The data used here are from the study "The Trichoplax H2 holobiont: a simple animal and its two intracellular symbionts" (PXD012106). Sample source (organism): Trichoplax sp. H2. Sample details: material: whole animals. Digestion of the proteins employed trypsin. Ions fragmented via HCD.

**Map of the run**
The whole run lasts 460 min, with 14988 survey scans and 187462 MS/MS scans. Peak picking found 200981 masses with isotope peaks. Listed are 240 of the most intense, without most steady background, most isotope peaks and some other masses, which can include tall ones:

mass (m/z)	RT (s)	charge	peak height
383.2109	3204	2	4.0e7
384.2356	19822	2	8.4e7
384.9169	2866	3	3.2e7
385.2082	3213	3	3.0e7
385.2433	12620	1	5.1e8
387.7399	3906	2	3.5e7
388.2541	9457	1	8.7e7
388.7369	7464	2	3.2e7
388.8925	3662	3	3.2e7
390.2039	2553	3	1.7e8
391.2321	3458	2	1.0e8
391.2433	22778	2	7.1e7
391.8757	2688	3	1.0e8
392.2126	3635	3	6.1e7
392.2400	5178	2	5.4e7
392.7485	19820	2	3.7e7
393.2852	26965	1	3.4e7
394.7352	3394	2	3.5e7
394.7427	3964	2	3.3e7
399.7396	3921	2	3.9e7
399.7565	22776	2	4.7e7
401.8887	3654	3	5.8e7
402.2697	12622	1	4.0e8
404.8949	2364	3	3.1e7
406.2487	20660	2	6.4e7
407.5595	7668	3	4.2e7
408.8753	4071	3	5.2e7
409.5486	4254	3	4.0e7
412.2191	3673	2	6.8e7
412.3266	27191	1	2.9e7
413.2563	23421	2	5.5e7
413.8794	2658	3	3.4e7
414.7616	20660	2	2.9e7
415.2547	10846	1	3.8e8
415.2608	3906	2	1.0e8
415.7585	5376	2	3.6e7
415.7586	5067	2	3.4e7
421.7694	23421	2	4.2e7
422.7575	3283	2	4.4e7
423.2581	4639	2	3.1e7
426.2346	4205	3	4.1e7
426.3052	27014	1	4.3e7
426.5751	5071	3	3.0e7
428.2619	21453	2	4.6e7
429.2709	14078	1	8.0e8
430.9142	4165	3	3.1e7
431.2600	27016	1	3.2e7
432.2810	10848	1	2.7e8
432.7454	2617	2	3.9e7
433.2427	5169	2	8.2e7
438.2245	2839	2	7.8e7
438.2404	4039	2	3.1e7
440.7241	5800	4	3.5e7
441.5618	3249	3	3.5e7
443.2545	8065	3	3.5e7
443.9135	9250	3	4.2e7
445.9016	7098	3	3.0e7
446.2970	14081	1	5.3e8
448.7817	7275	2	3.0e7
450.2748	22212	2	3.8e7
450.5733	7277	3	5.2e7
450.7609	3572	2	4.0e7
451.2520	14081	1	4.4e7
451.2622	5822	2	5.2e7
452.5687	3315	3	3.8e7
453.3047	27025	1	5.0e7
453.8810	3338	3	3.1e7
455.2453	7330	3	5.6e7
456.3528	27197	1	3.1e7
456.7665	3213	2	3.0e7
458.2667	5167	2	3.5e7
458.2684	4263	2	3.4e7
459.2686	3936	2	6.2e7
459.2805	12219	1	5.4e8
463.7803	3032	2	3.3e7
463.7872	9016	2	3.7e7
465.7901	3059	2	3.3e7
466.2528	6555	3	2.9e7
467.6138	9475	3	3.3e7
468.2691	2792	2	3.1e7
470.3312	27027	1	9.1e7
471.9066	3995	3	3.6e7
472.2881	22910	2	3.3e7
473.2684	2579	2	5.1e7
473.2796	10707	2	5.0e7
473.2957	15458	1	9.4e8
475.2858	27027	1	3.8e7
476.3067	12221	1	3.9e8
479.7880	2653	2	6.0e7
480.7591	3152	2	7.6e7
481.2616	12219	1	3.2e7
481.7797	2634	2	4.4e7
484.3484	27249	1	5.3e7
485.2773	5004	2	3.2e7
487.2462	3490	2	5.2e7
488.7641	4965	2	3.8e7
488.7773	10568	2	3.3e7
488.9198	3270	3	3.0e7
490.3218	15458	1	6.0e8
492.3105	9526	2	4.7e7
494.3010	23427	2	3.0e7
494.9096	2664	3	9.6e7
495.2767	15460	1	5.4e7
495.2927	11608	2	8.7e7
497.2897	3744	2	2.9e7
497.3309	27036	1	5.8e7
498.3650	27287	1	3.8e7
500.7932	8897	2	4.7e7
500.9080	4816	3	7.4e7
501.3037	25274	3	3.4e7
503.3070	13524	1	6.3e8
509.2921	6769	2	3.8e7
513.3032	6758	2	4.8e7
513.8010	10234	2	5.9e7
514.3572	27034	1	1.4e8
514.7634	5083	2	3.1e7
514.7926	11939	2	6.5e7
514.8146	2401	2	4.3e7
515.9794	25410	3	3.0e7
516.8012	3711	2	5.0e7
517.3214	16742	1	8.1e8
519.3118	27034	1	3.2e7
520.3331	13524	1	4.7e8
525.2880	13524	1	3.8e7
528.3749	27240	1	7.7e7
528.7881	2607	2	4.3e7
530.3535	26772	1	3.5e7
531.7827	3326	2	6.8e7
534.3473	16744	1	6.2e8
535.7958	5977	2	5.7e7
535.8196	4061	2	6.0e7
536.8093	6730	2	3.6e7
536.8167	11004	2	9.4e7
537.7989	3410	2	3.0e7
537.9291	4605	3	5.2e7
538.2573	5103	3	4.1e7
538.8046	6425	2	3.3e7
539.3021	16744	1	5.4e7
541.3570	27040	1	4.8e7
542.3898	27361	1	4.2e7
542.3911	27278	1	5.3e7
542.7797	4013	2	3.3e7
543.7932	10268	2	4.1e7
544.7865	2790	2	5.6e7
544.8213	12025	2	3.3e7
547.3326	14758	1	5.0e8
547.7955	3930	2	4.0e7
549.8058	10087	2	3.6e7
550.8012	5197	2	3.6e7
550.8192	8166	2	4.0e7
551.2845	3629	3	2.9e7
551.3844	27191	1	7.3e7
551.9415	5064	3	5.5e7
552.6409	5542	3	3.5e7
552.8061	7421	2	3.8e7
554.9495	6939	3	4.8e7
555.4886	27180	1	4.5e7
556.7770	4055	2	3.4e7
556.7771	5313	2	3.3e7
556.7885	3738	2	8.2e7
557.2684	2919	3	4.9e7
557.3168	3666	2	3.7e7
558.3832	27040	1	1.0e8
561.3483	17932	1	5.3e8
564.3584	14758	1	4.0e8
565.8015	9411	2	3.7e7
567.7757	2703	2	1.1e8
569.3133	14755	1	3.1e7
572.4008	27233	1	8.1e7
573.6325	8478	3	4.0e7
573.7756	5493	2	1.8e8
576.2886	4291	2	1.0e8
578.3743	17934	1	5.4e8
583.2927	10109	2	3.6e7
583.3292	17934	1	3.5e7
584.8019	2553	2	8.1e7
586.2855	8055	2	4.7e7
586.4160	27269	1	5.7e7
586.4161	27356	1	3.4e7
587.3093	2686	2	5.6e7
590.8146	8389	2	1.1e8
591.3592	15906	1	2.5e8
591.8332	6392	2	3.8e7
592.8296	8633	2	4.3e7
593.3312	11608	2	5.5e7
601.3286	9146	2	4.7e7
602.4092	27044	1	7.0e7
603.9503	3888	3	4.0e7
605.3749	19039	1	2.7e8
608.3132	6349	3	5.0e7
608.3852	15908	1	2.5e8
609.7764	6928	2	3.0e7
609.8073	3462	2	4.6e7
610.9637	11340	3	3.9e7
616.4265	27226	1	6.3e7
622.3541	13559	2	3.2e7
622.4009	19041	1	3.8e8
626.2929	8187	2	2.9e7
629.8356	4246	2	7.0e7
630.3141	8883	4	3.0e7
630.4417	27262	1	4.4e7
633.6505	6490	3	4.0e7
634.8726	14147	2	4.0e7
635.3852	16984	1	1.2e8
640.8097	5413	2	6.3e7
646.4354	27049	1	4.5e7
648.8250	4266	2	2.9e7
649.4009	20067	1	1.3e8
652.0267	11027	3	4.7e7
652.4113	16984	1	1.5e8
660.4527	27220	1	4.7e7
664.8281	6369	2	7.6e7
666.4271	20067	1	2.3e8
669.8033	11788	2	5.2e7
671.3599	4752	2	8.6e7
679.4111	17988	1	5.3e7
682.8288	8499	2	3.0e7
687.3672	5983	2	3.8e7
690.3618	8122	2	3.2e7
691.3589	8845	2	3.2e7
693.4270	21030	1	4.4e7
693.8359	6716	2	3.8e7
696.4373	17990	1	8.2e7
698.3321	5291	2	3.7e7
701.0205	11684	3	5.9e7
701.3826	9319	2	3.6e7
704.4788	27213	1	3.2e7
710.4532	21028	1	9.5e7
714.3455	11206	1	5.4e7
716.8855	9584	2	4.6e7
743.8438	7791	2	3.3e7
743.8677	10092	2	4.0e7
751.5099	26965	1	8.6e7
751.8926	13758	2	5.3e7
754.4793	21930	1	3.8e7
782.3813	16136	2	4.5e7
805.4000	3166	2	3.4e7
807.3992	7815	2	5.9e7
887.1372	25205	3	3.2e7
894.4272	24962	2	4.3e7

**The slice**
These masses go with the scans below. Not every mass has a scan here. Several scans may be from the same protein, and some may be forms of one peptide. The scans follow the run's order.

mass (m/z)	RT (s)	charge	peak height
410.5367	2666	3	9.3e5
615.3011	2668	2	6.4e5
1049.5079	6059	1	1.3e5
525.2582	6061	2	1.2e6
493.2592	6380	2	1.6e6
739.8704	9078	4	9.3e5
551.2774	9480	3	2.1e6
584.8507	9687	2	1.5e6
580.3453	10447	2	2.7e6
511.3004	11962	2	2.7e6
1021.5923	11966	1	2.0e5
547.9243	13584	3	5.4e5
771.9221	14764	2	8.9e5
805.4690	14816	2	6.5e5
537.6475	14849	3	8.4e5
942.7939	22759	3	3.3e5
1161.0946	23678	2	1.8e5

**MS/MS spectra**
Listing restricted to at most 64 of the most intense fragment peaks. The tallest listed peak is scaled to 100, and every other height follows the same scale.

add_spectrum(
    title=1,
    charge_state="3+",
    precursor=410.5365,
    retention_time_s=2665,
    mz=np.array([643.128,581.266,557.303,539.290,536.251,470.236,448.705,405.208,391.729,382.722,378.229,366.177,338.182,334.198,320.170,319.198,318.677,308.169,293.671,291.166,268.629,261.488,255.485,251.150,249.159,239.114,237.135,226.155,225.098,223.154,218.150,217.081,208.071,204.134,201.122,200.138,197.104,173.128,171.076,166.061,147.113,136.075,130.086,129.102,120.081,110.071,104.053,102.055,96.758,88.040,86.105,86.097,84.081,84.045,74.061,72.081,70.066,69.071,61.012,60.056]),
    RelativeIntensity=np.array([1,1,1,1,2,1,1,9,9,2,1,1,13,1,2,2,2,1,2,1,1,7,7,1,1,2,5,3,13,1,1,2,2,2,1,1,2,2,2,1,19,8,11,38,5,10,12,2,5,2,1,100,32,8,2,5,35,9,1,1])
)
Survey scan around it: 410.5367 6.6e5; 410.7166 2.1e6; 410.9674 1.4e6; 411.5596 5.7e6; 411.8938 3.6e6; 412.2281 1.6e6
Fragment matches: 147.113 is y1 +K; 74.061 is y1^2; 204.134 is y2 +G; 291.166 is y3 +S; 405.208 is y5 +GG; 536.251 is y6 +M; 268.629 is y6^2; 237.135 is b2 +VH; 366.177 is b3 +E; 581.266 is b5 +SQ; 129.102 is y1-18; 130.086 is y1-17; 338.182 is a3; 217.081 is int(ES); 72.081 is immonium V; 84.045 is immonium E-18; 84.081 is immonium K-17; 86.097 is immonium L/I; 102.055 is immonium E; 104.053 is immonium M; 110.071 is immonium H
Candidate: VHESQIMGGSGK (confident, 99%)
Source protein: Isovaleryl-CoA dehydrogenase, mitochondrial (TRIADDRAFT_27663, B3S1J5, Trichoplax adhaerens)

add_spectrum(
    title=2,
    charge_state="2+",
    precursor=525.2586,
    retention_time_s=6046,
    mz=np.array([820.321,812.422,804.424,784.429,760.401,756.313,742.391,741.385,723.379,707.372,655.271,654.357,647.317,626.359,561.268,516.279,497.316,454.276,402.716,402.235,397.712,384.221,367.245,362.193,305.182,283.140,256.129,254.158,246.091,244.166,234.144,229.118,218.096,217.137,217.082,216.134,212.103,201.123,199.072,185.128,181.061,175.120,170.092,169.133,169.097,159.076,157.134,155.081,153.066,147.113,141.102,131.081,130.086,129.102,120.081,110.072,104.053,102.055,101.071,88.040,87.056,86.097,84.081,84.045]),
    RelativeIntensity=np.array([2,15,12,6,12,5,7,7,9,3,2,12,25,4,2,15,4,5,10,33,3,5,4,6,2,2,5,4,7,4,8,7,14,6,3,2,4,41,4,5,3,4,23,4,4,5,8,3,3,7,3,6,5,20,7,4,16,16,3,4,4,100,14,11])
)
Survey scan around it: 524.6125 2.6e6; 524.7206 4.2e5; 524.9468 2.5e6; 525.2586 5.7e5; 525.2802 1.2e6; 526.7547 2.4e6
Fragment matches: 147.113 is y1 +K; 244.166 is y2 +P; 707.372 is y7; 804.424 is y8 +P; 402.716 is y8^2; 246.091 is b2 +NM; 129.102 is y1-18; 130.086 is y1-17; 87.056 is a1; 218.096 is a2; 84.081 is immonium K-17; 104.053 is immonium M; 120.081 is immonium F
Candidate: NMPGFSTAPK (fairly confident, 90%)
Source protein: Isovaleryl-CoA dehydrogenase, mitochondrial (TRIADDRAFT_27663, B3S1J5, Trichoplax adhaerens)
Probable co-eluting peptide: RPISAESAIMNPASK [z=3] - 234.144 is y2; 254.158 is b2; 305.182 is y3; 367.245 is b3; 402.235 is y4; 454.276 is b4; 516.279 is y5; 647.317 is y6; 654.357 is b6; 741.385 is b7; 760.401 is y7; 812.422 is b8

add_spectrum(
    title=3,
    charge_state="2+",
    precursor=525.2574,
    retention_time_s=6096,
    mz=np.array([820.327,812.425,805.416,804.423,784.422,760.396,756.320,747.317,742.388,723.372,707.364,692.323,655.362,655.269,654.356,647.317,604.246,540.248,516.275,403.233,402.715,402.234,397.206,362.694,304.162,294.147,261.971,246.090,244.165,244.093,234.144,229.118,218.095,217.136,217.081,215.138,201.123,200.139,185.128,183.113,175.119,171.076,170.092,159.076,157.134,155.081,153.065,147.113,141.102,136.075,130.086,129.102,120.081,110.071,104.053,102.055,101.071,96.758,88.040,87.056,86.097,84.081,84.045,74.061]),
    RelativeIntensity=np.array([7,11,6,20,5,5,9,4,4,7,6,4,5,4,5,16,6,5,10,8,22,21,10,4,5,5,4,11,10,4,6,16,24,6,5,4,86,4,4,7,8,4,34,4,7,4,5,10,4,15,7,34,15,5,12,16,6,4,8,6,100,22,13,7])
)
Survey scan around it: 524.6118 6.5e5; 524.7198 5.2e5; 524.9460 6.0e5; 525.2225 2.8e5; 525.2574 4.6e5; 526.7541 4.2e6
Same precursor as scan 2. Recurring here: that scan's b2, y1, y2, y7, y8 and y8^2.
Fragment matches: 147.113 is y1 +K; 244.165 is y2 +P; 707.364 is y7; 804.423 is y8 +P; 402.715 is y8^2; 246.090 is b2 +NM; 129.102 is y1-18; 130.086 is y1-17; 87.056 is a1; 218.095 is a2; 74.061 is immonium T; 84.081 is immonium K-17; 104.053 is immonium M; 120.081 is immonium F
Candidate: NMPGFSTAPK (fairly confident, 90%)
Source protein: Isovaleryl-CoA dehydrogenase, mitochondrial (TRIADDRAFT_27663, B3S1J5, Trichoplax adhaerens)
Probable co-eluting peptide: RPISAESAIMNPASK [z=3] - 234.144 is y2; 402.234 is y4; 516.275 is y5; 647.317 is y6; 654.356 is b6; 760.396 is y7; 812.425 is b8

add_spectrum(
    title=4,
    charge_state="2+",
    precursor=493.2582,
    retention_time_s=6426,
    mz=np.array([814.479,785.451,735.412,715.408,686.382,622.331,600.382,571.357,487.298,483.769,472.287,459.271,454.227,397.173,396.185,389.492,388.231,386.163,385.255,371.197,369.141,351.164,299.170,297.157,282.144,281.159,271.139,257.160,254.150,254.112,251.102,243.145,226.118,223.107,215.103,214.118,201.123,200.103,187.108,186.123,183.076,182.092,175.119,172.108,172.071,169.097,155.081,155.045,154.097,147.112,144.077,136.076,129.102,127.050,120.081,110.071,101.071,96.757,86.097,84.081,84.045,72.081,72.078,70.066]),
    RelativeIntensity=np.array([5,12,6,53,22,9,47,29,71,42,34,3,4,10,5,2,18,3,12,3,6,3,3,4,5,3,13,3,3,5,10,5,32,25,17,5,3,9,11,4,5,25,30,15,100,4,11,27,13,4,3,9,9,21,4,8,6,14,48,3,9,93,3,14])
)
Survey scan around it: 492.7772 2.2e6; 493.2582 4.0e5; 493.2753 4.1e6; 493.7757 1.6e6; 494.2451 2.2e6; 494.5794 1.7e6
Fragment matches: 175.119 is y1 +R; 459.271 is y4 +NVA; 622.331 is y5 +Y; 735.412 is y6 +L; 251.102 is b2 +SY; 223.107 is a2; 72.081 is immonium V; 86.097 is immonium L/I; 136.076 is immonium Y
Candidate: SYLYNVAR (fairly confident, 90%)
Source protein: Isovaleryl-CoA dehydrogenase, mitochondrial (TRIADDRAFT_27663, B3S1J5, Trichoplax adhaerens)
Probable co-eluting peptide: GNVDIVNVR [z=2] - 172.071 is b2; 271.139 is b3; 388.231 is y3; 487.298 is y4; 600.382 is y5; 715.408 is y6; 814.479 is y7

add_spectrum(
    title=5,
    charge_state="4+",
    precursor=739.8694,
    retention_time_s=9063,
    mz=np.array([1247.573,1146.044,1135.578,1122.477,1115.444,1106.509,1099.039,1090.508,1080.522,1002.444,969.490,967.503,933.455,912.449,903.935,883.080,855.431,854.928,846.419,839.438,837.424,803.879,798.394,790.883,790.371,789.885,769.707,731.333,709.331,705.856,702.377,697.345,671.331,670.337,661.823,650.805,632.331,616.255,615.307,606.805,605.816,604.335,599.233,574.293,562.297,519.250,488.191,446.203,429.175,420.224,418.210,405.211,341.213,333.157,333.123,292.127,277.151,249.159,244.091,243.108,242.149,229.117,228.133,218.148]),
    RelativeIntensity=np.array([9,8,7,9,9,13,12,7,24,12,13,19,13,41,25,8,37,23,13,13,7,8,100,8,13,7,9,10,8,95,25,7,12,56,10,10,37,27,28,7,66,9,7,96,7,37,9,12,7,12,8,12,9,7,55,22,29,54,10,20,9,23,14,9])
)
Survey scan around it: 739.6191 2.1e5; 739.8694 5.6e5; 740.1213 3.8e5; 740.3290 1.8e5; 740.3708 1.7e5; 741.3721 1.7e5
Fragment matches: 574.293 is y5; 702.377 is y6 +K; 839.438 is y7 +H; 420.224 is y7^2; 967.503 is y8 +Q; 562.297 is y10^2 +GV; 605.816 is y11^2 +S; 670.337 is y12^2 +E; 705.856 is y13^2 +A; 798.394 is y15^2 +NA; 854.928 is y16^2 +L; 912.449 is y17^2 +D; 277.151 is b2 +IY; 405.211 is b3 +Q; 519.250 is b4 +N; 632.331 is b5 +I; 1247.573 is b11; 661.823 is y12-17^2; 697.345 is y13-17^2; 789.885 is y15-17^2; 846.419 is y16-17^2; 903.935 is y17-17^2; 615.307 is b5-17; 1002.444 is b9-17; 249.159 is a2; 228.133 is int(NI); 229.117 is int(LD); 242.149 is int(IQ); 243.108 is int(QN); 244.091 is int(QD); 292.127 is int(YQ); 855.431 is y16^2 13C
Candidate: IYQNIQDGSLDLNAAESGVQHKPTNSR with an M+1 precursor (confident, 98%)
Source protein: Ras-related protein Rab-14 (TRIADDRAFT_49865, B3RN97, Trichoplax adhaerens)

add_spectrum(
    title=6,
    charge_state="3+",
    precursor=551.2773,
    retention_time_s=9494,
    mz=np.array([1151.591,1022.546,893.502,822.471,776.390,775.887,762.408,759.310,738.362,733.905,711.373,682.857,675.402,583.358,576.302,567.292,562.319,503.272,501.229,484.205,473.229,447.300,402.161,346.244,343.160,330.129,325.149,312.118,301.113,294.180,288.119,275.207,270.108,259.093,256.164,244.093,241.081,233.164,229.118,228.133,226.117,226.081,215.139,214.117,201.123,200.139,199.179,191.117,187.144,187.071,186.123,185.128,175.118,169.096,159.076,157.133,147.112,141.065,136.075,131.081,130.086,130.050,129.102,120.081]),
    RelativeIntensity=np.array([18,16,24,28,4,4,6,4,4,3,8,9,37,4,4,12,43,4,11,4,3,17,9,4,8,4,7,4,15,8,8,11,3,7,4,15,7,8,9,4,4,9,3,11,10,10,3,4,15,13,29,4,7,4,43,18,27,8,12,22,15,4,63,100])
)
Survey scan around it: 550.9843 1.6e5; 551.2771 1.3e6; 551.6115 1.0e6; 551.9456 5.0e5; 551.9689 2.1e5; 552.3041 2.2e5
Fragment matches: 147.112 is y1 +K; 275.207 is y2 +K; 346.244 is y3 +A; 562.319 is y5 +DT; 675.402 is y6 +L; 822.471 is y7 +F; 893.502 is y8 +A; 1022.546 is y9 +E; 1151.591 is y10 +E; 576.302 is y10^2; 682.857 is y12^2 +NV; 775.887 is y14^2 +GE; 159.076 is b2 +TG; 288.119 is b3 +E; 402.161 is b4 +N; 501.229 is b5 +V; 759.310 is b7 +EE; 129.102 is y1-18; 130.086 is y1-17; 567.292 is y10-18^2; 141.065 is b2-18; 270.108 is b3-18; 484.205 is b5-17; 131.081 is a2; 186.123 is int(NV-28); 187.071 is int(GE); 200.139 is int(AK); 201.123 is int(VE-28); 214.117 is int(NV); 226.081 is int(EN-18); 229.118 is int(VE); 241.081 is int(EE-18); 244.093 is int(EN); 259.093 is int(EE); 301.113 is int(GEN); 312.118 is int(EEA-18); 325.149 is int(ENV-18); 330.129 is int(EEA); 343.160 is int(ENV); 120.081 is immonium F; 776.390 is y14^2 13C
Candidate: TGENVEEAFLDTAKK (confident, 99%)
Source protein: Ras-related protein Rab-14 (TRIADDRAFT_49865, B3RN97, Trichoplax adhaerens)

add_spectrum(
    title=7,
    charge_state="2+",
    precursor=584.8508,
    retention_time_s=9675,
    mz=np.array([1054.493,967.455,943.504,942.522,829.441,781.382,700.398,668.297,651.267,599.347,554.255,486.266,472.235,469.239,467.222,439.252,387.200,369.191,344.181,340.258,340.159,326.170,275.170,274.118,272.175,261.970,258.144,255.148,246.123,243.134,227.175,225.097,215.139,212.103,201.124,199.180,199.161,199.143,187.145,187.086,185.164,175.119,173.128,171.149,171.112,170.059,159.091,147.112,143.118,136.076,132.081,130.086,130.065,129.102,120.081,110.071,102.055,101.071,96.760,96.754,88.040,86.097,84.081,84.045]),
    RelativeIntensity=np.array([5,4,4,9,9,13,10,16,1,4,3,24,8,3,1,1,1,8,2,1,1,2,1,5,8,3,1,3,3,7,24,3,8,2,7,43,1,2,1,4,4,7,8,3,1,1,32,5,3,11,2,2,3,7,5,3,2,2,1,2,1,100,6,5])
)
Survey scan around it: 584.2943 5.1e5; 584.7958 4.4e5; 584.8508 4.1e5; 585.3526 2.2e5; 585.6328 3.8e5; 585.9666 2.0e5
Fragment matches: 147.112 is y1 +K; 275.170 is y2 +Q; 486.266 is y4 +PN; 599.347 is y5 +L; 700.398 is y6 +T; 829.441 is y7 +E; 942.522 is y8 +I; 227.175 is b2 +LI; 340.258 is b3 +I; 129.102 is y1-18; 130.086 is y1-17; 258.144 is y2-17; 469.239 is y4-17; 199.180 is a2; 187.145 is int(TL-28); 212.103 is int(PN); 215.139 is int(TL); 243.134 is int(IE); 326.170 is int(IET-18); 340.159 is int(PNQ); 344.181 is int(IET); 84.045 is immonium E-18; 84.081 is immonium K-17; 86.097 is immonium L/I; 101.071 is immonium Q; 102.055 is immonium E
Candidate: LIIETLPNQK (confident, 99%)
Source protein: Complex 1 LYR protein domain-containing protein (TRIADDRAFT_30723, B3S7F9, Trichoplax adhaerens)
Probable co-eluting peptide: ISWINSYER [z=2] - 175.119 is y1; 201.124 is b2; 387.200 is b3; 467.222 is y3; 554.255 is y4; 668.297 is y5; 781.382 is y6; 967.455 is y7; 1054.493 is y8

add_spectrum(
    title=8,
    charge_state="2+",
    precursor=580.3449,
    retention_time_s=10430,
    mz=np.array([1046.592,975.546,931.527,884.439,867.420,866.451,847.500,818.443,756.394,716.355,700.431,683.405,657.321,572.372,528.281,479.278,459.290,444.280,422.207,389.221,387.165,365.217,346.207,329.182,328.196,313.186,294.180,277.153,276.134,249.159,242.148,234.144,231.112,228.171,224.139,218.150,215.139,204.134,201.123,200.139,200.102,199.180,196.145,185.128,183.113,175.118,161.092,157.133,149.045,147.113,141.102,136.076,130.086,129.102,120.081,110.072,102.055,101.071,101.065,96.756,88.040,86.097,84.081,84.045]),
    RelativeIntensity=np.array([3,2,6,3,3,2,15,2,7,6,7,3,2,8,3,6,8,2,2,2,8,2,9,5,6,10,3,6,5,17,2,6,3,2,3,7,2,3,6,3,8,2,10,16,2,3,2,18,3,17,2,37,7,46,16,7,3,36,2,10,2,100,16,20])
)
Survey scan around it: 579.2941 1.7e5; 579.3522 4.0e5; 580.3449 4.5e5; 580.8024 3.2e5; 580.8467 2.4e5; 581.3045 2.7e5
Fragment matches: 147.113 is y1 +K; 218.150 is y2 +A; 346.207 is y3 +Q; 459.290 is y4 +I; 572.372 is y5 +L; 700.431 is y6 +Q; 847.500 is y7 +F; 975.546 is y8 +Q; 1046.592 is y9 +A; 185.128 is b2 +IA; 313.186 is b3 +Q; 129.102 is y1-18; 130.086 is y1-17; 200.139 is y2-18; 201.123 is y2-17; 328.196 is y3-18; 329.182 is y3-17; 683.405 is y6-17; 157.133 is a2; 200.102 is int(AQ); 242.148 is int(QL); 276.134 is int(QF); 84.045 is immonium Q-17; 84.081 is immonium K-17; 86.097 is immonium L/I; 101.071 is immonium Q; 120.081 is immonium F
Candidate: IAQFQLIQAK (confident, 99%)
Source protein: Isovaleryl-CoA dehydrogenase, mitochondrial (TRIADDRAFT_27663, B3S1J5, Trichoplax adhaerens)

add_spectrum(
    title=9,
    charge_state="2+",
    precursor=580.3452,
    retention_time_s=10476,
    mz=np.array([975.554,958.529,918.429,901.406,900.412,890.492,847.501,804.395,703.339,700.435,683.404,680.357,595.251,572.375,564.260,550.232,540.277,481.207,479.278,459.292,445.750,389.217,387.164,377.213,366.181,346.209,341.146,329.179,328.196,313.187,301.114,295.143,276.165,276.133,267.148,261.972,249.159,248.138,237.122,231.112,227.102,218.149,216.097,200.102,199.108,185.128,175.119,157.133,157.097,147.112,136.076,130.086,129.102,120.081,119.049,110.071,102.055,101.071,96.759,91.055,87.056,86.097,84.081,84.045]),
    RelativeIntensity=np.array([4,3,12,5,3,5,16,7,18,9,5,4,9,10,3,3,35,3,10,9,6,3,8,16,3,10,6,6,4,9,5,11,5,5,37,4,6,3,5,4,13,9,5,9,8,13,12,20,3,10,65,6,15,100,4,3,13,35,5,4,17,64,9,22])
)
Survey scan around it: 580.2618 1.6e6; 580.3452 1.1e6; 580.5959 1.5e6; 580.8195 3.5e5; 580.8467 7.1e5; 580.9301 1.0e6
The same precursor as scan 8. Shared peaks include that scan's y1, y2, y3, y4, y5, y6, y7 and y8.
Fragment matches: 147.112 is y1 +K; 218.149 is y2 +A; 346.209 is y3 +Q; 459.292 is y4 +I; 572.375 is y5 +L; 700.435 is y6 +Q; 847.501 is y7 +F; 975.554 is y8 +Q; 185.128 is b2 +IA; 313.187 is b3 +Q; 129.102 is y1-18; 130.086 is y1-17; 328.196 is y3-18; 329.179 is y3-17; 683.404 is y6-17; 958.529 is y8-17; 157.133 is a2; 389.217 is int(FQL); 84.045 is immonium Q-17; 84.081 is immonium K-17; 86.097 is immonium L/I; 101.071 is immonium Q; 120.081 is immonium F
Candidate: IAQFQLIQAK (confident, 99%)
Source protein: Isovaleryl-CoA dehydrogenase, mitochondrial (TRIADDRAFT_27663, B3S1J5, Trichoplax adhaerens)
Probable co-eluting peptide: FFADNPENTYYTTR [z=3] - 175.119 is y1; 276.165 is y2; 295.143 is b2; 366.181 is b3; 377.213 is y3; 481.207 is b4; 540.277 is y4; 595.251 is b5; 703.339 is y5; 918.429 is y7

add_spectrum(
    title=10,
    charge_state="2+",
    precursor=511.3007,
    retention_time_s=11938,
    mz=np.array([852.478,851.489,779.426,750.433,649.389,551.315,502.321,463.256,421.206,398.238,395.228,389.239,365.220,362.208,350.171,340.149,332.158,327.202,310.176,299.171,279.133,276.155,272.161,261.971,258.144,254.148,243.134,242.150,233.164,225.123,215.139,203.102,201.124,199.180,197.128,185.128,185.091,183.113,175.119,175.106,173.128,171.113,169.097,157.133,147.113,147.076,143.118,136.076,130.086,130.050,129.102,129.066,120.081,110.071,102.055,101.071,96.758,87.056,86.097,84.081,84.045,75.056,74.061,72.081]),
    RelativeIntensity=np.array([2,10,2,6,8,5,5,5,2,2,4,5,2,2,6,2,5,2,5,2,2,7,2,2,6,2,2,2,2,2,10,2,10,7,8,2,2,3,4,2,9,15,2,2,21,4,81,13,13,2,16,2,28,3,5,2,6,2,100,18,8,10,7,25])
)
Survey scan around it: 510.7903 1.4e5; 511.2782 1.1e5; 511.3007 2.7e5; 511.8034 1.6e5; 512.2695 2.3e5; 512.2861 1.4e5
Fragment matches: 147.113 is y1 +K; 276.155 is y2 +E; 389.239 is y3 +I; 502.321 is y4 +L; 649.389 is y5 +F; 750.433 is y6 +T; 851.489 is y7 +T; 171.113 is b2 +GI; 272.161 is b3 +T; 129.102 is y1-18; 130.086 is y1-17; 258.144 is y2-18; 254.148 is b3-18; 143.118 is a2; 175.106 is int(TT-28); 185.091 is int(TT-18); 197.128 is int(IT-18); 203.102 is int(TT); 215.139 is int(IT); 225.123 is int(IE-18); 243.134 is int(IE); 332.158 is int(TTF-18); 350.171 is int(TTF); 362.208 is int(TFL); 463.256 is int(ITTF); 74.061 is immonium T; 84.045 is immonium E-18; 84.081 is immonium K-17; 86.097 is immonium L/I; 102.055 is immonium E; 120.081 is immonium F
Candidate: GITTFLIEK (confident, 99%)
Source protein: Isovaleryl-CoA dehydrogenase, mitochondrial (TRIADDRAFT_27663, B3S1J5, Trichoplax adhaerens)

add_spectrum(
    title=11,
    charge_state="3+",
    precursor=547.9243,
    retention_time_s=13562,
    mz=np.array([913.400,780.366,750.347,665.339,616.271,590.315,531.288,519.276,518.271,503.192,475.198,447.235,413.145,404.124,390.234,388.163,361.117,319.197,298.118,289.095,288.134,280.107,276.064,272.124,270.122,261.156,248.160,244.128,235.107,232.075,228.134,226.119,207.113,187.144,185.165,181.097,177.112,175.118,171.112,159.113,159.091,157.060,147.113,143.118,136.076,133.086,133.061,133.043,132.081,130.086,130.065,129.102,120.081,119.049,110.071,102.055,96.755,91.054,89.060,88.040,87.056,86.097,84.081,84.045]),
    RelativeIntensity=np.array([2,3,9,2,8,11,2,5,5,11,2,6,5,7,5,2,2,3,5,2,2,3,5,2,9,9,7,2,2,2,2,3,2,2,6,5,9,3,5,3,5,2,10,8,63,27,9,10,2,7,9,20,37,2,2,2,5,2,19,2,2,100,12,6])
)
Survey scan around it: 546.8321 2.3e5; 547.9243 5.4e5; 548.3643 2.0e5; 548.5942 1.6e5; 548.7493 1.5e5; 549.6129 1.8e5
Fragment matches: 147.113 is y1 +K; 248.160 is y2 +T; 319.197 is y3 +A; 390.234 is y4 +A; 519.276 is y5 +E; 590.315 is y6 +A; 750.347 is y7 +C[+57.0215]; 913.400 is y8 +Y; 276.064 is b2 +DC[+57.0215]; 404.124 is b4 +AG; 503.192 is b5 +V; 616.271 is b6 +I; 129.102 is y1-18; 130.086 is y1-17; 88.040 is a1; 475.198 is a5; 226.119 is int(AAT-18); 228.134 is int(AGV); 232.075 is int(C[+57.0215]A); 244.128 is int(AAT); 272.124 is int(AEA); 289.095 is int(C[+57.0215]AG); 361.117 is int(C[+57.0215]AE); 388.163 is int(C[+57.0215]AGV); 84.045 is immonium E-18; 84.081 is immonium K-17; 86.097 is immonium L/I; 102.055 is immonium E; 133.043 is immonium C(cam); 136.076 is immonium Y
Candidate: DC[+57.0215]AGVILYC[+57.0215]AEAATK (confident, 99%)
Source protein: Isovaleryl-CoA dehydrogenase, mitochondrial (TRIADDRAFT_27663, B3S1J5, Trichoplax adhaerens)

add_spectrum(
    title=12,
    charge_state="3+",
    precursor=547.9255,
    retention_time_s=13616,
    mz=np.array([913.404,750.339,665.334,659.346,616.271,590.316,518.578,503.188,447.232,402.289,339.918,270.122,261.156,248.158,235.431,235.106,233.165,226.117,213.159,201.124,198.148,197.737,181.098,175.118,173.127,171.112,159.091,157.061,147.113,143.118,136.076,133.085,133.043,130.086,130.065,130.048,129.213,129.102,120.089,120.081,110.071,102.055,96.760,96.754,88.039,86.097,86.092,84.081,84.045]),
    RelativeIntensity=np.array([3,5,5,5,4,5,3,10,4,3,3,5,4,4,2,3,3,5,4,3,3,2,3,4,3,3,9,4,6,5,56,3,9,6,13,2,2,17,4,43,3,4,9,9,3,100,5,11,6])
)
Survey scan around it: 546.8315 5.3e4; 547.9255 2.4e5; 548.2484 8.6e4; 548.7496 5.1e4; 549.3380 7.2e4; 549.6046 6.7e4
The same precursor as scan 11. The peaks in common include that scan's b5, b6, y1, y2, y6, y7 and y8.
Fragment matches: 147.113 is y1 +K; 248.158 is y2 +T; 590.316 is y6; 750.339 is y7 +C[+57.0215]; 913.404 is y8 +Y; 503.188 is b5; 616.271 is b6 +I; 129.102 is y1-18; 130.086 is y1-17; 88.039 is a1; 213.159 is int(VI); 84.045 is immonium E-18; 84.081 is immonium K-17; 86.097 is immonium L/I; 102.055 is immonium E; 133.043 is immonium C(cam); 136.076 is immonium Y
Candidate: DC[+57.0215]AGVILYC[+57.0215]AEAATK (confident, 99%)
Source protein: Isovaleryl-CoA dehydrogenase, mitochondrial (TRIADDRAFT_27663, B3S1J5, Trichoplax adhaerens)

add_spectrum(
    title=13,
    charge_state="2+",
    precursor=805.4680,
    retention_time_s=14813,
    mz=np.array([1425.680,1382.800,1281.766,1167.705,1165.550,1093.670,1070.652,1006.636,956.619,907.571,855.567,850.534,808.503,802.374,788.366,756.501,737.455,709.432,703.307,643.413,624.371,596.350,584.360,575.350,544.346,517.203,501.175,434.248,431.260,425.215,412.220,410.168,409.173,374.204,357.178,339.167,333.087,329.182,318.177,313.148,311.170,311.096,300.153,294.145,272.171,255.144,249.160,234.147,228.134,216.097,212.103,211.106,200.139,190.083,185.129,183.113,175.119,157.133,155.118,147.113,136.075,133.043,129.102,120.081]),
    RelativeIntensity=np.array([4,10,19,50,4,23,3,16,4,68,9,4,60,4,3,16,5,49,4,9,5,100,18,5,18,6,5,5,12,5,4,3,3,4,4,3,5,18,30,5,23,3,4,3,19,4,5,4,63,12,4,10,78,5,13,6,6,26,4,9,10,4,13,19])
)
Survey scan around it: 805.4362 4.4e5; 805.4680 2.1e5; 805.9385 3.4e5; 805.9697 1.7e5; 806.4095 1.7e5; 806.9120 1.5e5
Fragment matches: 147.113 is y1 +K; 318.177 is y3 +GN; 431.260 is y4 +I; 544.346 is y5 +L; 643.413 is y6 +V; 756.501 is y7 +I; 855.567 is y8 +V; 956.619 is y9 +T; 1070.652 is y10 +N; 1167.705 is y11 +P; 584.360 is y11^2; 1281.766 is y12 +N; 1382.800 is y13 +T; 228.134 is b2 +NL; 329.182 is b3 +T; 129.102 is y1-18; 575.350 is y11-18^2; 211.106 is b2-17; 311.170 is b3-18; 425.215 is b4-18; 200.139 is a2; 212.103 is int(NP); 216.097 is int(TN); 313.148 is int(TNP); 412.220 is int(PNTV); 624.371 is int(PNTVIV)
Candidate: NLTNPNTVIVLIGNK (confident, 99%)
Source protein: Ras-related protein Rab-14 (TRIADDRAFT_49865, B3RN97, Trichoplax adhaerens)

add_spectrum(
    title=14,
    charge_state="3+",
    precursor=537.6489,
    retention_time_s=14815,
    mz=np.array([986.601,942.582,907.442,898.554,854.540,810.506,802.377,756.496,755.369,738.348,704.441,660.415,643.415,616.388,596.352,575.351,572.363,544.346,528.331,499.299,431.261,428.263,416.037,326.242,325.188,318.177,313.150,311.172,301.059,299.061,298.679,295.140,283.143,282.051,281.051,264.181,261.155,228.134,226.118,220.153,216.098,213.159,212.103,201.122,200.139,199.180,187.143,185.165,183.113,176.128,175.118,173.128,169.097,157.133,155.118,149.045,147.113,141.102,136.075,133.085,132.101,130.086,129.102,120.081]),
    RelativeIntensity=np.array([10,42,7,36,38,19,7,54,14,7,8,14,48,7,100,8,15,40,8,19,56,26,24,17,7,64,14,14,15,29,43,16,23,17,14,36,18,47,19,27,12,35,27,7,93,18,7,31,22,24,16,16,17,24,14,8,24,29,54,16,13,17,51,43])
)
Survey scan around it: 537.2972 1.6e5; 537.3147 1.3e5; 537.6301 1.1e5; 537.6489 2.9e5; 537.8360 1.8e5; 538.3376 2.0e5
Fragment matches: 147.113 is y1 +K; 261.155 is y2 +N; 318.177 is y3 +G; 431.261 is y4 +I; 544.346 is y5 +L; 643.415 is y6 +V; 756.496 is y7 +I; 499.299 is y14^3; 228.134 is b2 +NL; 755.369 is b7; 129.102 is y1-18; 130.086 is y1-17; 575.351 is y11-18^2; 311.172 is b3-18; 738.348 is b7-17; 200.139 is a2; 295.140 is int(TNP-18); 313.150 is int(TNP); 326.242 is int(IVL)
Candidate: NLTNPNTVIVLIGNK with an M+1 precursor (confident, 99%)
Source protein: Ras-related protein Rab-14 (TRIADDRAFT_49865, B3RN97, Trichoplax adhaerens)

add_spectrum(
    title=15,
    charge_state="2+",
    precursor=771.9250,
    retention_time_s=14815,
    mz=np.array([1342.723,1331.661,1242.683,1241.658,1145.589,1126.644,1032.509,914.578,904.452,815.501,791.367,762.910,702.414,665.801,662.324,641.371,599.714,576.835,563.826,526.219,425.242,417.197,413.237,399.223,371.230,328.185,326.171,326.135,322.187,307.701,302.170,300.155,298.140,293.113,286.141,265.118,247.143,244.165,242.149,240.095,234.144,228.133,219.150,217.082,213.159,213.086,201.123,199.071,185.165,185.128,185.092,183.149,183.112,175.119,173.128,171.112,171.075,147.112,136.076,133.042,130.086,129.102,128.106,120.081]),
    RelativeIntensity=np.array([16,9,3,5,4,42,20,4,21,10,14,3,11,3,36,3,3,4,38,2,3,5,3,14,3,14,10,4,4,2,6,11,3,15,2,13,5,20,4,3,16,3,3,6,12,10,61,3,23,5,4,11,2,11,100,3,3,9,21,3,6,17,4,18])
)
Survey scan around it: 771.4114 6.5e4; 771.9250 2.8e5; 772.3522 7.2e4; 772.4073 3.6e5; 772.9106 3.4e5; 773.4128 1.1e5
Fragment matches: 147.112 is y1 +K; 234.144 is y2 +S; 702.414 is y6; 815.501 is y7 +I; 1126.644 is y10 +PDV; 563.826 is y10^2; 1342.723 is y12 +TD; 201.123 is b2 +TV; 302.170 is b3 +T; 417.197 is b4 +D; 129.102 is y1-18; 130.086 is y1-17; 183.112 is b2-18; 173.128 is a2; 762.910 is precursor-18^2; 185.092 is int(DP-28); 199.071 is int(TD-18); 213.086 is int(DP); 217.082 is int(TD); 228.133 is int(IN); 242.149 is int(QL); 425.242 is int(PDVI)
Candidate: TVTDPDVINQLISK (confident, 99%)
Source protein: Complex 1 LYR protein domain-containing protein (TRIADDRAFT_30723, B3S7F9, Trichoplax adhaerens)
Probable co-eluting peptide: LVDALQLEPNEFR [z=2] - 175.119 is y1; 213.159 is b2; 322.187 is y2; 328.185 is b3; 399.223 is b4; 662.324 is y5; 791.367 is y6; 904.452 is y7; 1032.509 is y8; 1145.589 is y9; 1331.661 is y11

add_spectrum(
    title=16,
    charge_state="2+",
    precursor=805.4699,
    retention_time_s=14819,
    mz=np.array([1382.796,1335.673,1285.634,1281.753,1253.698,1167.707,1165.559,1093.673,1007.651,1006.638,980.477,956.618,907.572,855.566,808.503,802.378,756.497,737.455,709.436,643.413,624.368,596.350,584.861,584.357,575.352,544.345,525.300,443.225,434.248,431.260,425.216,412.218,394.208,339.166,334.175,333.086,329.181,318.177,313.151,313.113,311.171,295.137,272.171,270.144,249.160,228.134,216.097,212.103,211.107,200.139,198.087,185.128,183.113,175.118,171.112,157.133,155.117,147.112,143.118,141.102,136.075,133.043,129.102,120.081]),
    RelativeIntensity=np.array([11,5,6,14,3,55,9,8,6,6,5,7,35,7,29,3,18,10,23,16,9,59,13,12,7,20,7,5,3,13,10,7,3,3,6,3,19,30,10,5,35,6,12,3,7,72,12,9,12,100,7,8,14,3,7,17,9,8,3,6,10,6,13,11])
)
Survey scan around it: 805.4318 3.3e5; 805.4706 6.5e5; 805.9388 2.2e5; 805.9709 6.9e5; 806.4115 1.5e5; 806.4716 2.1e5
The same precursor as scan 13 and at about the same time. Recurring here: that scan's y6, y7, y8, y9, y11, y11^2, y12 and y13.
Fragment matches: 147.112 is y1 +K; 318.177 is y3 +GN; 431.260 is y4 +I; 544.345 is y5 +L; 643.413 is y6 +V; 756.497 is y7 +I; 855.566 is y8 +V; 956.618 is y9 +T; 1167.707 is y11 +PN; 584.357 is y11^2; 1281.753 is y12 +N; 1382.796 is y13 +T; 228.134 is b2 +NL; 329.181 is b3 +T; 443.225 is b4 +N; 129.102 is y1-18; 575.352 is y11-18^2; 211.107 is b2-17; 311.171 is b3-18; 425.216 is b4-18; 200.139 is a2; 143.118 is int(IG-28); 171.112 is int(IG); 198.087 is int(TN-18); 212.103 is int(NP); 216.097 is int(TN); 295.137 is int(TNP-18); 313.151 is int(TNP); 412.218 is int(PNTV); 525.300 is int(PNTVI); 624.368 is int(PNTVIV); 584.861 is y11^2 13C
Candidate: NLTNPNTVIVLIGNK (confident, 99%)
Source protein: Ras-related protein Rab-14 (TRIADDRAFT_49865, B3RN97, Trichoplax adhaerens)

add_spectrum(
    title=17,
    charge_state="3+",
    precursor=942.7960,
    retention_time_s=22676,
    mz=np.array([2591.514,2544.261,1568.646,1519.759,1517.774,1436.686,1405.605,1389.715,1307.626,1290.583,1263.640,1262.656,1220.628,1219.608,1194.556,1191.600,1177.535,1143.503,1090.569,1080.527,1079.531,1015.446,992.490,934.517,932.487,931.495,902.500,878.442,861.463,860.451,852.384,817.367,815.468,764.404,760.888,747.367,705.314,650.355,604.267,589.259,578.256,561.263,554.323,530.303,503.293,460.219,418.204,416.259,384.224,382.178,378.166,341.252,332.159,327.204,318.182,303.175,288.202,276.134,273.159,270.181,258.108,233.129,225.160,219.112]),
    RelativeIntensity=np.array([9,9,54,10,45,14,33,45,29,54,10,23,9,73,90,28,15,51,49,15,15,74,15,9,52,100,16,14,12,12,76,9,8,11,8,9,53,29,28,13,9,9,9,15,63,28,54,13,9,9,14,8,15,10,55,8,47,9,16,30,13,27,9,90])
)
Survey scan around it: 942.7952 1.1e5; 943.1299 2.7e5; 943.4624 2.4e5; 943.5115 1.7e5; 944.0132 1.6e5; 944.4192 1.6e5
Fragment matches: 288.202 is y2 +IR; 416.259 is y3 +Q; 503.293 is y4 +S; 650.355 is y5 +F; 764.404 is y6 +N; 878.442 is y7 +N; 992.490 is y8 +N; 1079.531 is y9 +S; 1194.556 is y10 +D; 1307.626 is y11 +I; 1436.686 is y12 +E; 747.367 is b6; 860.451 is b7 +L; 931.495 is b8 +A; 1191.600 is b10 +PY; 1262.656 is b11 +A; 1519.759 is b13 +QE; 1177.535 is y10-17; 589.259 is y10-17^2; 1290.583 is y11-17; 332.159 is int(APY); 460.219 is int(PYAQ); 1080.527 is y9 13C
Candidate: KFVNEELAPYAQEIDSNNNFSQIR (confident, 99%)
Source protein: Isovaleryl-CoA dehydrogenase, mitochondrial (TRIADDRAFT_27663, B3S1J5, Trichoplax adhaerens)
Probable co-eluting peptide: FAVYDFQYFTADGGER [z=2] - 219.112 is b2; 318.182 is b3; 418.204 is y4; 604.267 is y6; 705.314 is y7; 852.384 is y8; 1015.446 is y9; 1143.503 is y10; 1405.605 is y12

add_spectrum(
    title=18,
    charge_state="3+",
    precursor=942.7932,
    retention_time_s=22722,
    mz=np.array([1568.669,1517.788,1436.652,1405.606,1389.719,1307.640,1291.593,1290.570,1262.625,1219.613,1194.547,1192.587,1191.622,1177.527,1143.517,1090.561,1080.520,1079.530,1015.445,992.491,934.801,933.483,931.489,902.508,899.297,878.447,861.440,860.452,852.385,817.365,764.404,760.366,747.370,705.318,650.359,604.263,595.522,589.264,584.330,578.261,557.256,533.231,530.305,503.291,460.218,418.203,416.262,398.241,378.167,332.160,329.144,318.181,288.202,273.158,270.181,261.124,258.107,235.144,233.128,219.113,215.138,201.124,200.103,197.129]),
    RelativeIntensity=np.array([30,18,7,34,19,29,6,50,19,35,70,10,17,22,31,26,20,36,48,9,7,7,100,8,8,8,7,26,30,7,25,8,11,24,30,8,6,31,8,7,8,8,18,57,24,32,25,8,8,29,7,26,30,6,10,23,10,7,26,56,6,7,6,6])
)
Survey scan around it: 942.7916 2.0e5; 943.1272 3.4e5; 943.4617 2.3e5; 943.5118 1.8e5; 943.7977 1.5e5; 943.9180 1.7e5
Same precursor as scan 17. Recurring here: that scan's y4, y5, y6, y7, y8, y9, y10 and y11.
Fragment matches: 288.202 is y2 +IR; 416.262 is y3 +Q; 503.291 is y4 +S; 650.359 is y5 +F; 764.404 is y6 +N; 878.447 is y7 +N; 992.491 is y8 +N; 1079.530 is y9 +S; 1194.547 is y10 +D; 1307.640 is y11 +I; 1436.652 is y12 +E; 747.370 is b6; 860.452 is b7 +L; 931.489 is b8 +A; 1191.622 is b10 +PY; 1262.625 is b11 +A; 760.366 is b13^2 +QE; 1177.527 is y10-17; 589.264 is y10-17^2; 200.103 is int(AQ); 233.128 is int(PY-28); 258.107 is int(QE); 261.124 is int(PY); 329.144 is int(AQE); 332.160 is int(APY); 460.218 is int(PYAQ)
Candidate: KFVNEELAPYAQEIDSNNNFSQIR (confident, 99%)
Source protein: Isovaleryl-CoA dehydrogenase, mitochondrial (TRIADDRAFT_27663, B3S1J5, Trichoplax adhaerens)
Probable co-eluting peptide: FAVYDFQYFTADGGER [z=2] - 219.113 is b2; 318.181 is b3; 418.203 is y4; 533.231 is y5; 705.318 is y7; 852.385 is y8; 1015.445 is y9; 1290.570 is y11; 1405.606 is y12; 1568.669 is y13

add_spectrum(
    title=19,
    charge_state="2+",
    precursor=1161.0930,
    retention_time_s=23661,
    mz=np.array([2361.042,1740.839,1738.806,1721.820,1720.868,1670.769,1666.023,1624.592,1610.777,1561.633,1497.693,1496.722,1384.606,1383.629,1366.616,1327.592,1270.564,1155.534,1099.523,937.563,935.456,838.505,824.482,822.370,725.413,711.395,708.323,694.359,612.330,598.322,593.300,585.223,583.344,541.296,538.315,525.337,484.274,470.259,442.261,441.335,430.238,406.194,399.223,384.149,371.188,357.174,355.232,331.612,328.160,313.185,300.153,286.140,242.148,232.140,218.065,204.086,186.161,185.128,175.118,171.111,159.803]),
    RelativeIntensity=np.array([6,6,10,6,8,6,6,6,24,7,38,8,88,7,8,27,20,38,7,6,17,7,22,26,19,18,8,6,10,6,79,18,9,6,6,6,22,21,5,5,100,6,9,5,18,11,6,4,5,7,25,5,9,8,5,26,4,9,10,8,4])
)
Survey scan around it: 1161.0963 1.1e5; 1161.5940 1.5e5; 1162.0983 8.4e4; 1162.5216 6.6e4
Fragment matches: 175.118 is y1 +R; 232.140 is y2 +G; 430.238 is y4 +PT; 593.300 is y5 +Y; 708.323 is y6 +D; 822.370 is y7 +N; 935.456 is y8 +I; 1155.534 is y10 +GY; 1270.564 is y11 +N[+0.9840]; 1327.592 is y12 +G; 1384.606 is y13 +G; 1497.693 is y14 +L; 1610.777 is y15 +L; 1738.806 is y16 +Q; 171.111 is b2 +VA; 399.223 is b4 +LD; 470.259 is b5 +A; 583.344 is b6 +L; 711.395 is b7 +Q; 824.482 is b8 +L; 937.563 is b9 +L; 1366.616 is y13-18; 1721.820 is y16-17; 442.261 is a5; 185.128 is int(AL); 242.148 is int(LQ); 300.153 is int(ALD); 313.185 is int(ALQ); 355.232 is int(LQL); 371.188 is int(ALDA)
Candidate: VALDALQLLGGN[+0.9840]GYINDYPTGR (confident, 99%)
Source protein: Isovaleryl-CoA dehydrogenase, mitochondrial (TRIADDRAFT_27663, B3S1J5, Trichoplax adhaerens)

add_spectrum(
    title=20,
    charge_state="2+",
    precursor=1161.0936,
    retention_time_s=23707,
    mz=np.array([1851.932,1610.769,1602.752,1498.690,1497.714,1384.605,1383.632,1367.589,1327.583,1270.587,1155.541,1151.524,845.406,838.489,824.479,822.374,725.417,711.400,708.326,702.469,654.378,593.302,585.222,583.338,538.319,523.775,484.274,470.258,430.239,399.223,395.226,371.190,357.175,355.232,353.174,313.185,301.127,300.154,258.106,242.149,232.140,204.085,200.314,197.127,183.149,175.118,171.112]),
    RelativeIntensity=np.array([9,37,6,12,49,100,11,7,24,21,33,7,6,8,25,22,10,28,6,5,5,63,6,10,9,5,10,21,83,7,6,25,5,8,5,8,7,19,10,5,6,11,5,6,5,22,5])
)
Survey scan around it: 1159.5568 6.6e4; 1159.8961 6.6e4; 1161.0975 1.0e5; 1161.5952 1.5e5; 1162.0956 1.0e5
The same precursor as scan 19. Shared peaks include scan 19's y4, y5, y6, y7, y10, y12, y13 and y15.
Fragment matches: 175.118 is y1 +R; 232.140 is y2 +G; 430.239 is y4 +PT; 593.302 is y5 +Y; 708.326 is y6 +D; 822.374 is y7 +N; 1155.541 is y10 +GYI; 1327.583 is y12 +GN[+0.9840]; 1384.605 is y13 +G; 1610.769 is y15 +LL; 1851.932 is y17 +LQ; 171.112 is b2 +VA; 399.223 is b4 +LD; 470.258 is b5 +A; 583.338 is b6 +L; 711.400 is b7 +Q; 824.479 is b8 +L; 1367.589 is y13-17; 242.149 is int(LQ); 300.154 is int(ALD); 313.185 is int(ALQ); 355.232 is int(LQL); 371.190 is int(ALDA)
Candidate: VALDALQLLGGN[+0.9840]GYINDYPTGR (fairly confident, 95%)
Source protein: Isovaleryl-CoA dehydrogenase, mitochondrial (TRIADDRAFT_27663, B3S1J5, Trichoplax adhaerens)

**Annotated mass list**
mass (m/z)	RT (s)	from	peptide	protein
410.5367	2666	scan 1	VHESQIMGGSGK	Isovaleryl-CoA dehydrogenase, mitochondrial (B3S1J5)
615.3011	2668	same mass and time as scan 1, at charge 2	VHESQIMGGSGK	Isovaleryl-CoA dehydrogenase, mitochondrial (B3S1J5)
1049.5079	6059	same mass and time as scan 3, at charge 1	NMPGFSTAPK	Isovaleryl-CoA dehydrogenase, mitochondrial (B3S1J5)
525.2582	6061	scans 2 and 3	NMPGFSTAPK	Isovaleryl-CoA dehydrogenase, mitochondrial (B3S1J5)
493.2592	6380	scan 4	SYLYNVAR	Isovaleryl-CoA dehydrogenase, mitochondrial (B3S1J5)
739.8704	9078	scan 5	IYQNIQDGSLDLNAAESGVQHKPTNSR with an M+1 precursor	Ras-related protein Rab-14 (B3RN97)
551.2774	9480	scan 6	TGENVEEAFLDTAKK	Ras-related protein Rab-14 (B3RN97)
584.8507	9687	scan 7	LIIETLPNQK	Complex 1 LYR protein domain-containing protein (B3S7F9)
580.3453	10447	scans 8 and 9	IAQFQLIQAK	Isovaleryl-CoA dehydrogenase, mitochondrial (B3S1J5)
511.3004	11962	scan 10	GITTFLIEK	Isovaleryl-CoA dehydrogenase, mitochondrial (B3S1J5)
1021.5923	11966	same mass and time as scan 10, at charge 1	GITTFLIEK	Isovaleryl-CoA dehydrogenase, mitochondrial (B3S1J5)
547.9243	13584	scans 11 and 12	DC[+57.0215]AGVILYC[+57.0215]AEAATK	Isovaleryl-CoA dehydrogenase, mitochondrial (B3S1J5)
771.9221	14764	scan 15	TVTDPDVINQLISK	Complex 1 LYR protein domain-containing protein (B3S7F9)
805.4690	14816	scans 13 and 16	NLTNPNTVIVLIGNK	Ras-related protein Rab-14 (B3RN97)
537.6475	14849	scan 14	NLTNPNTVIVLIGNK with an M+1 precursor	Ras-related protein Rab-14 (B3RN97)
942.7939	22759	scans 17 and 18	KFVNEELAPYAQEIDSNNNFSQIR	Isovaleryl-CoA dehydrogenase, mitochondrial (B3S1J5)
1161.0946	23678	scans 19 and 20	VALDALQLLGGN[+0.9840]GYINDYPTGR	Isovaleryl-CoA dehydrogenase, mitochondrial (B3S1J5)

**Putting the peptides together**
- Scans 1, 2, 3, 4, 8, 9, 10, 11, 12, 17, 18, 19 and 20: 8 peptides of Isovaleryl-CoA dehydrogenase, mitochondrial (TRIADDRAFT_27663, B3S1J5, Trichoplax adhaerens). These scans cover residues 56-79, 220-238, 259-270, 315-324, 337-344 and 355-391 of its 424 residues.
- Scans 5, 6, 13, 14 and 16: 3 peptides of Ras-related protein Rab-14 (TRIADDRAFT_49865, B3RN97, Trichoplax adhaerens). These scans cover residues 112-126 and 158-199 of its 217 residues.
- Scans 7 and 15: 2 peptides of Complex 1 LYR protein domain-containing protein (TRIADDRAFT_30723, B3S7F9, Trichoplax adhaerens). These scans cover residues 45-58 and 81-90 of its 92 residues.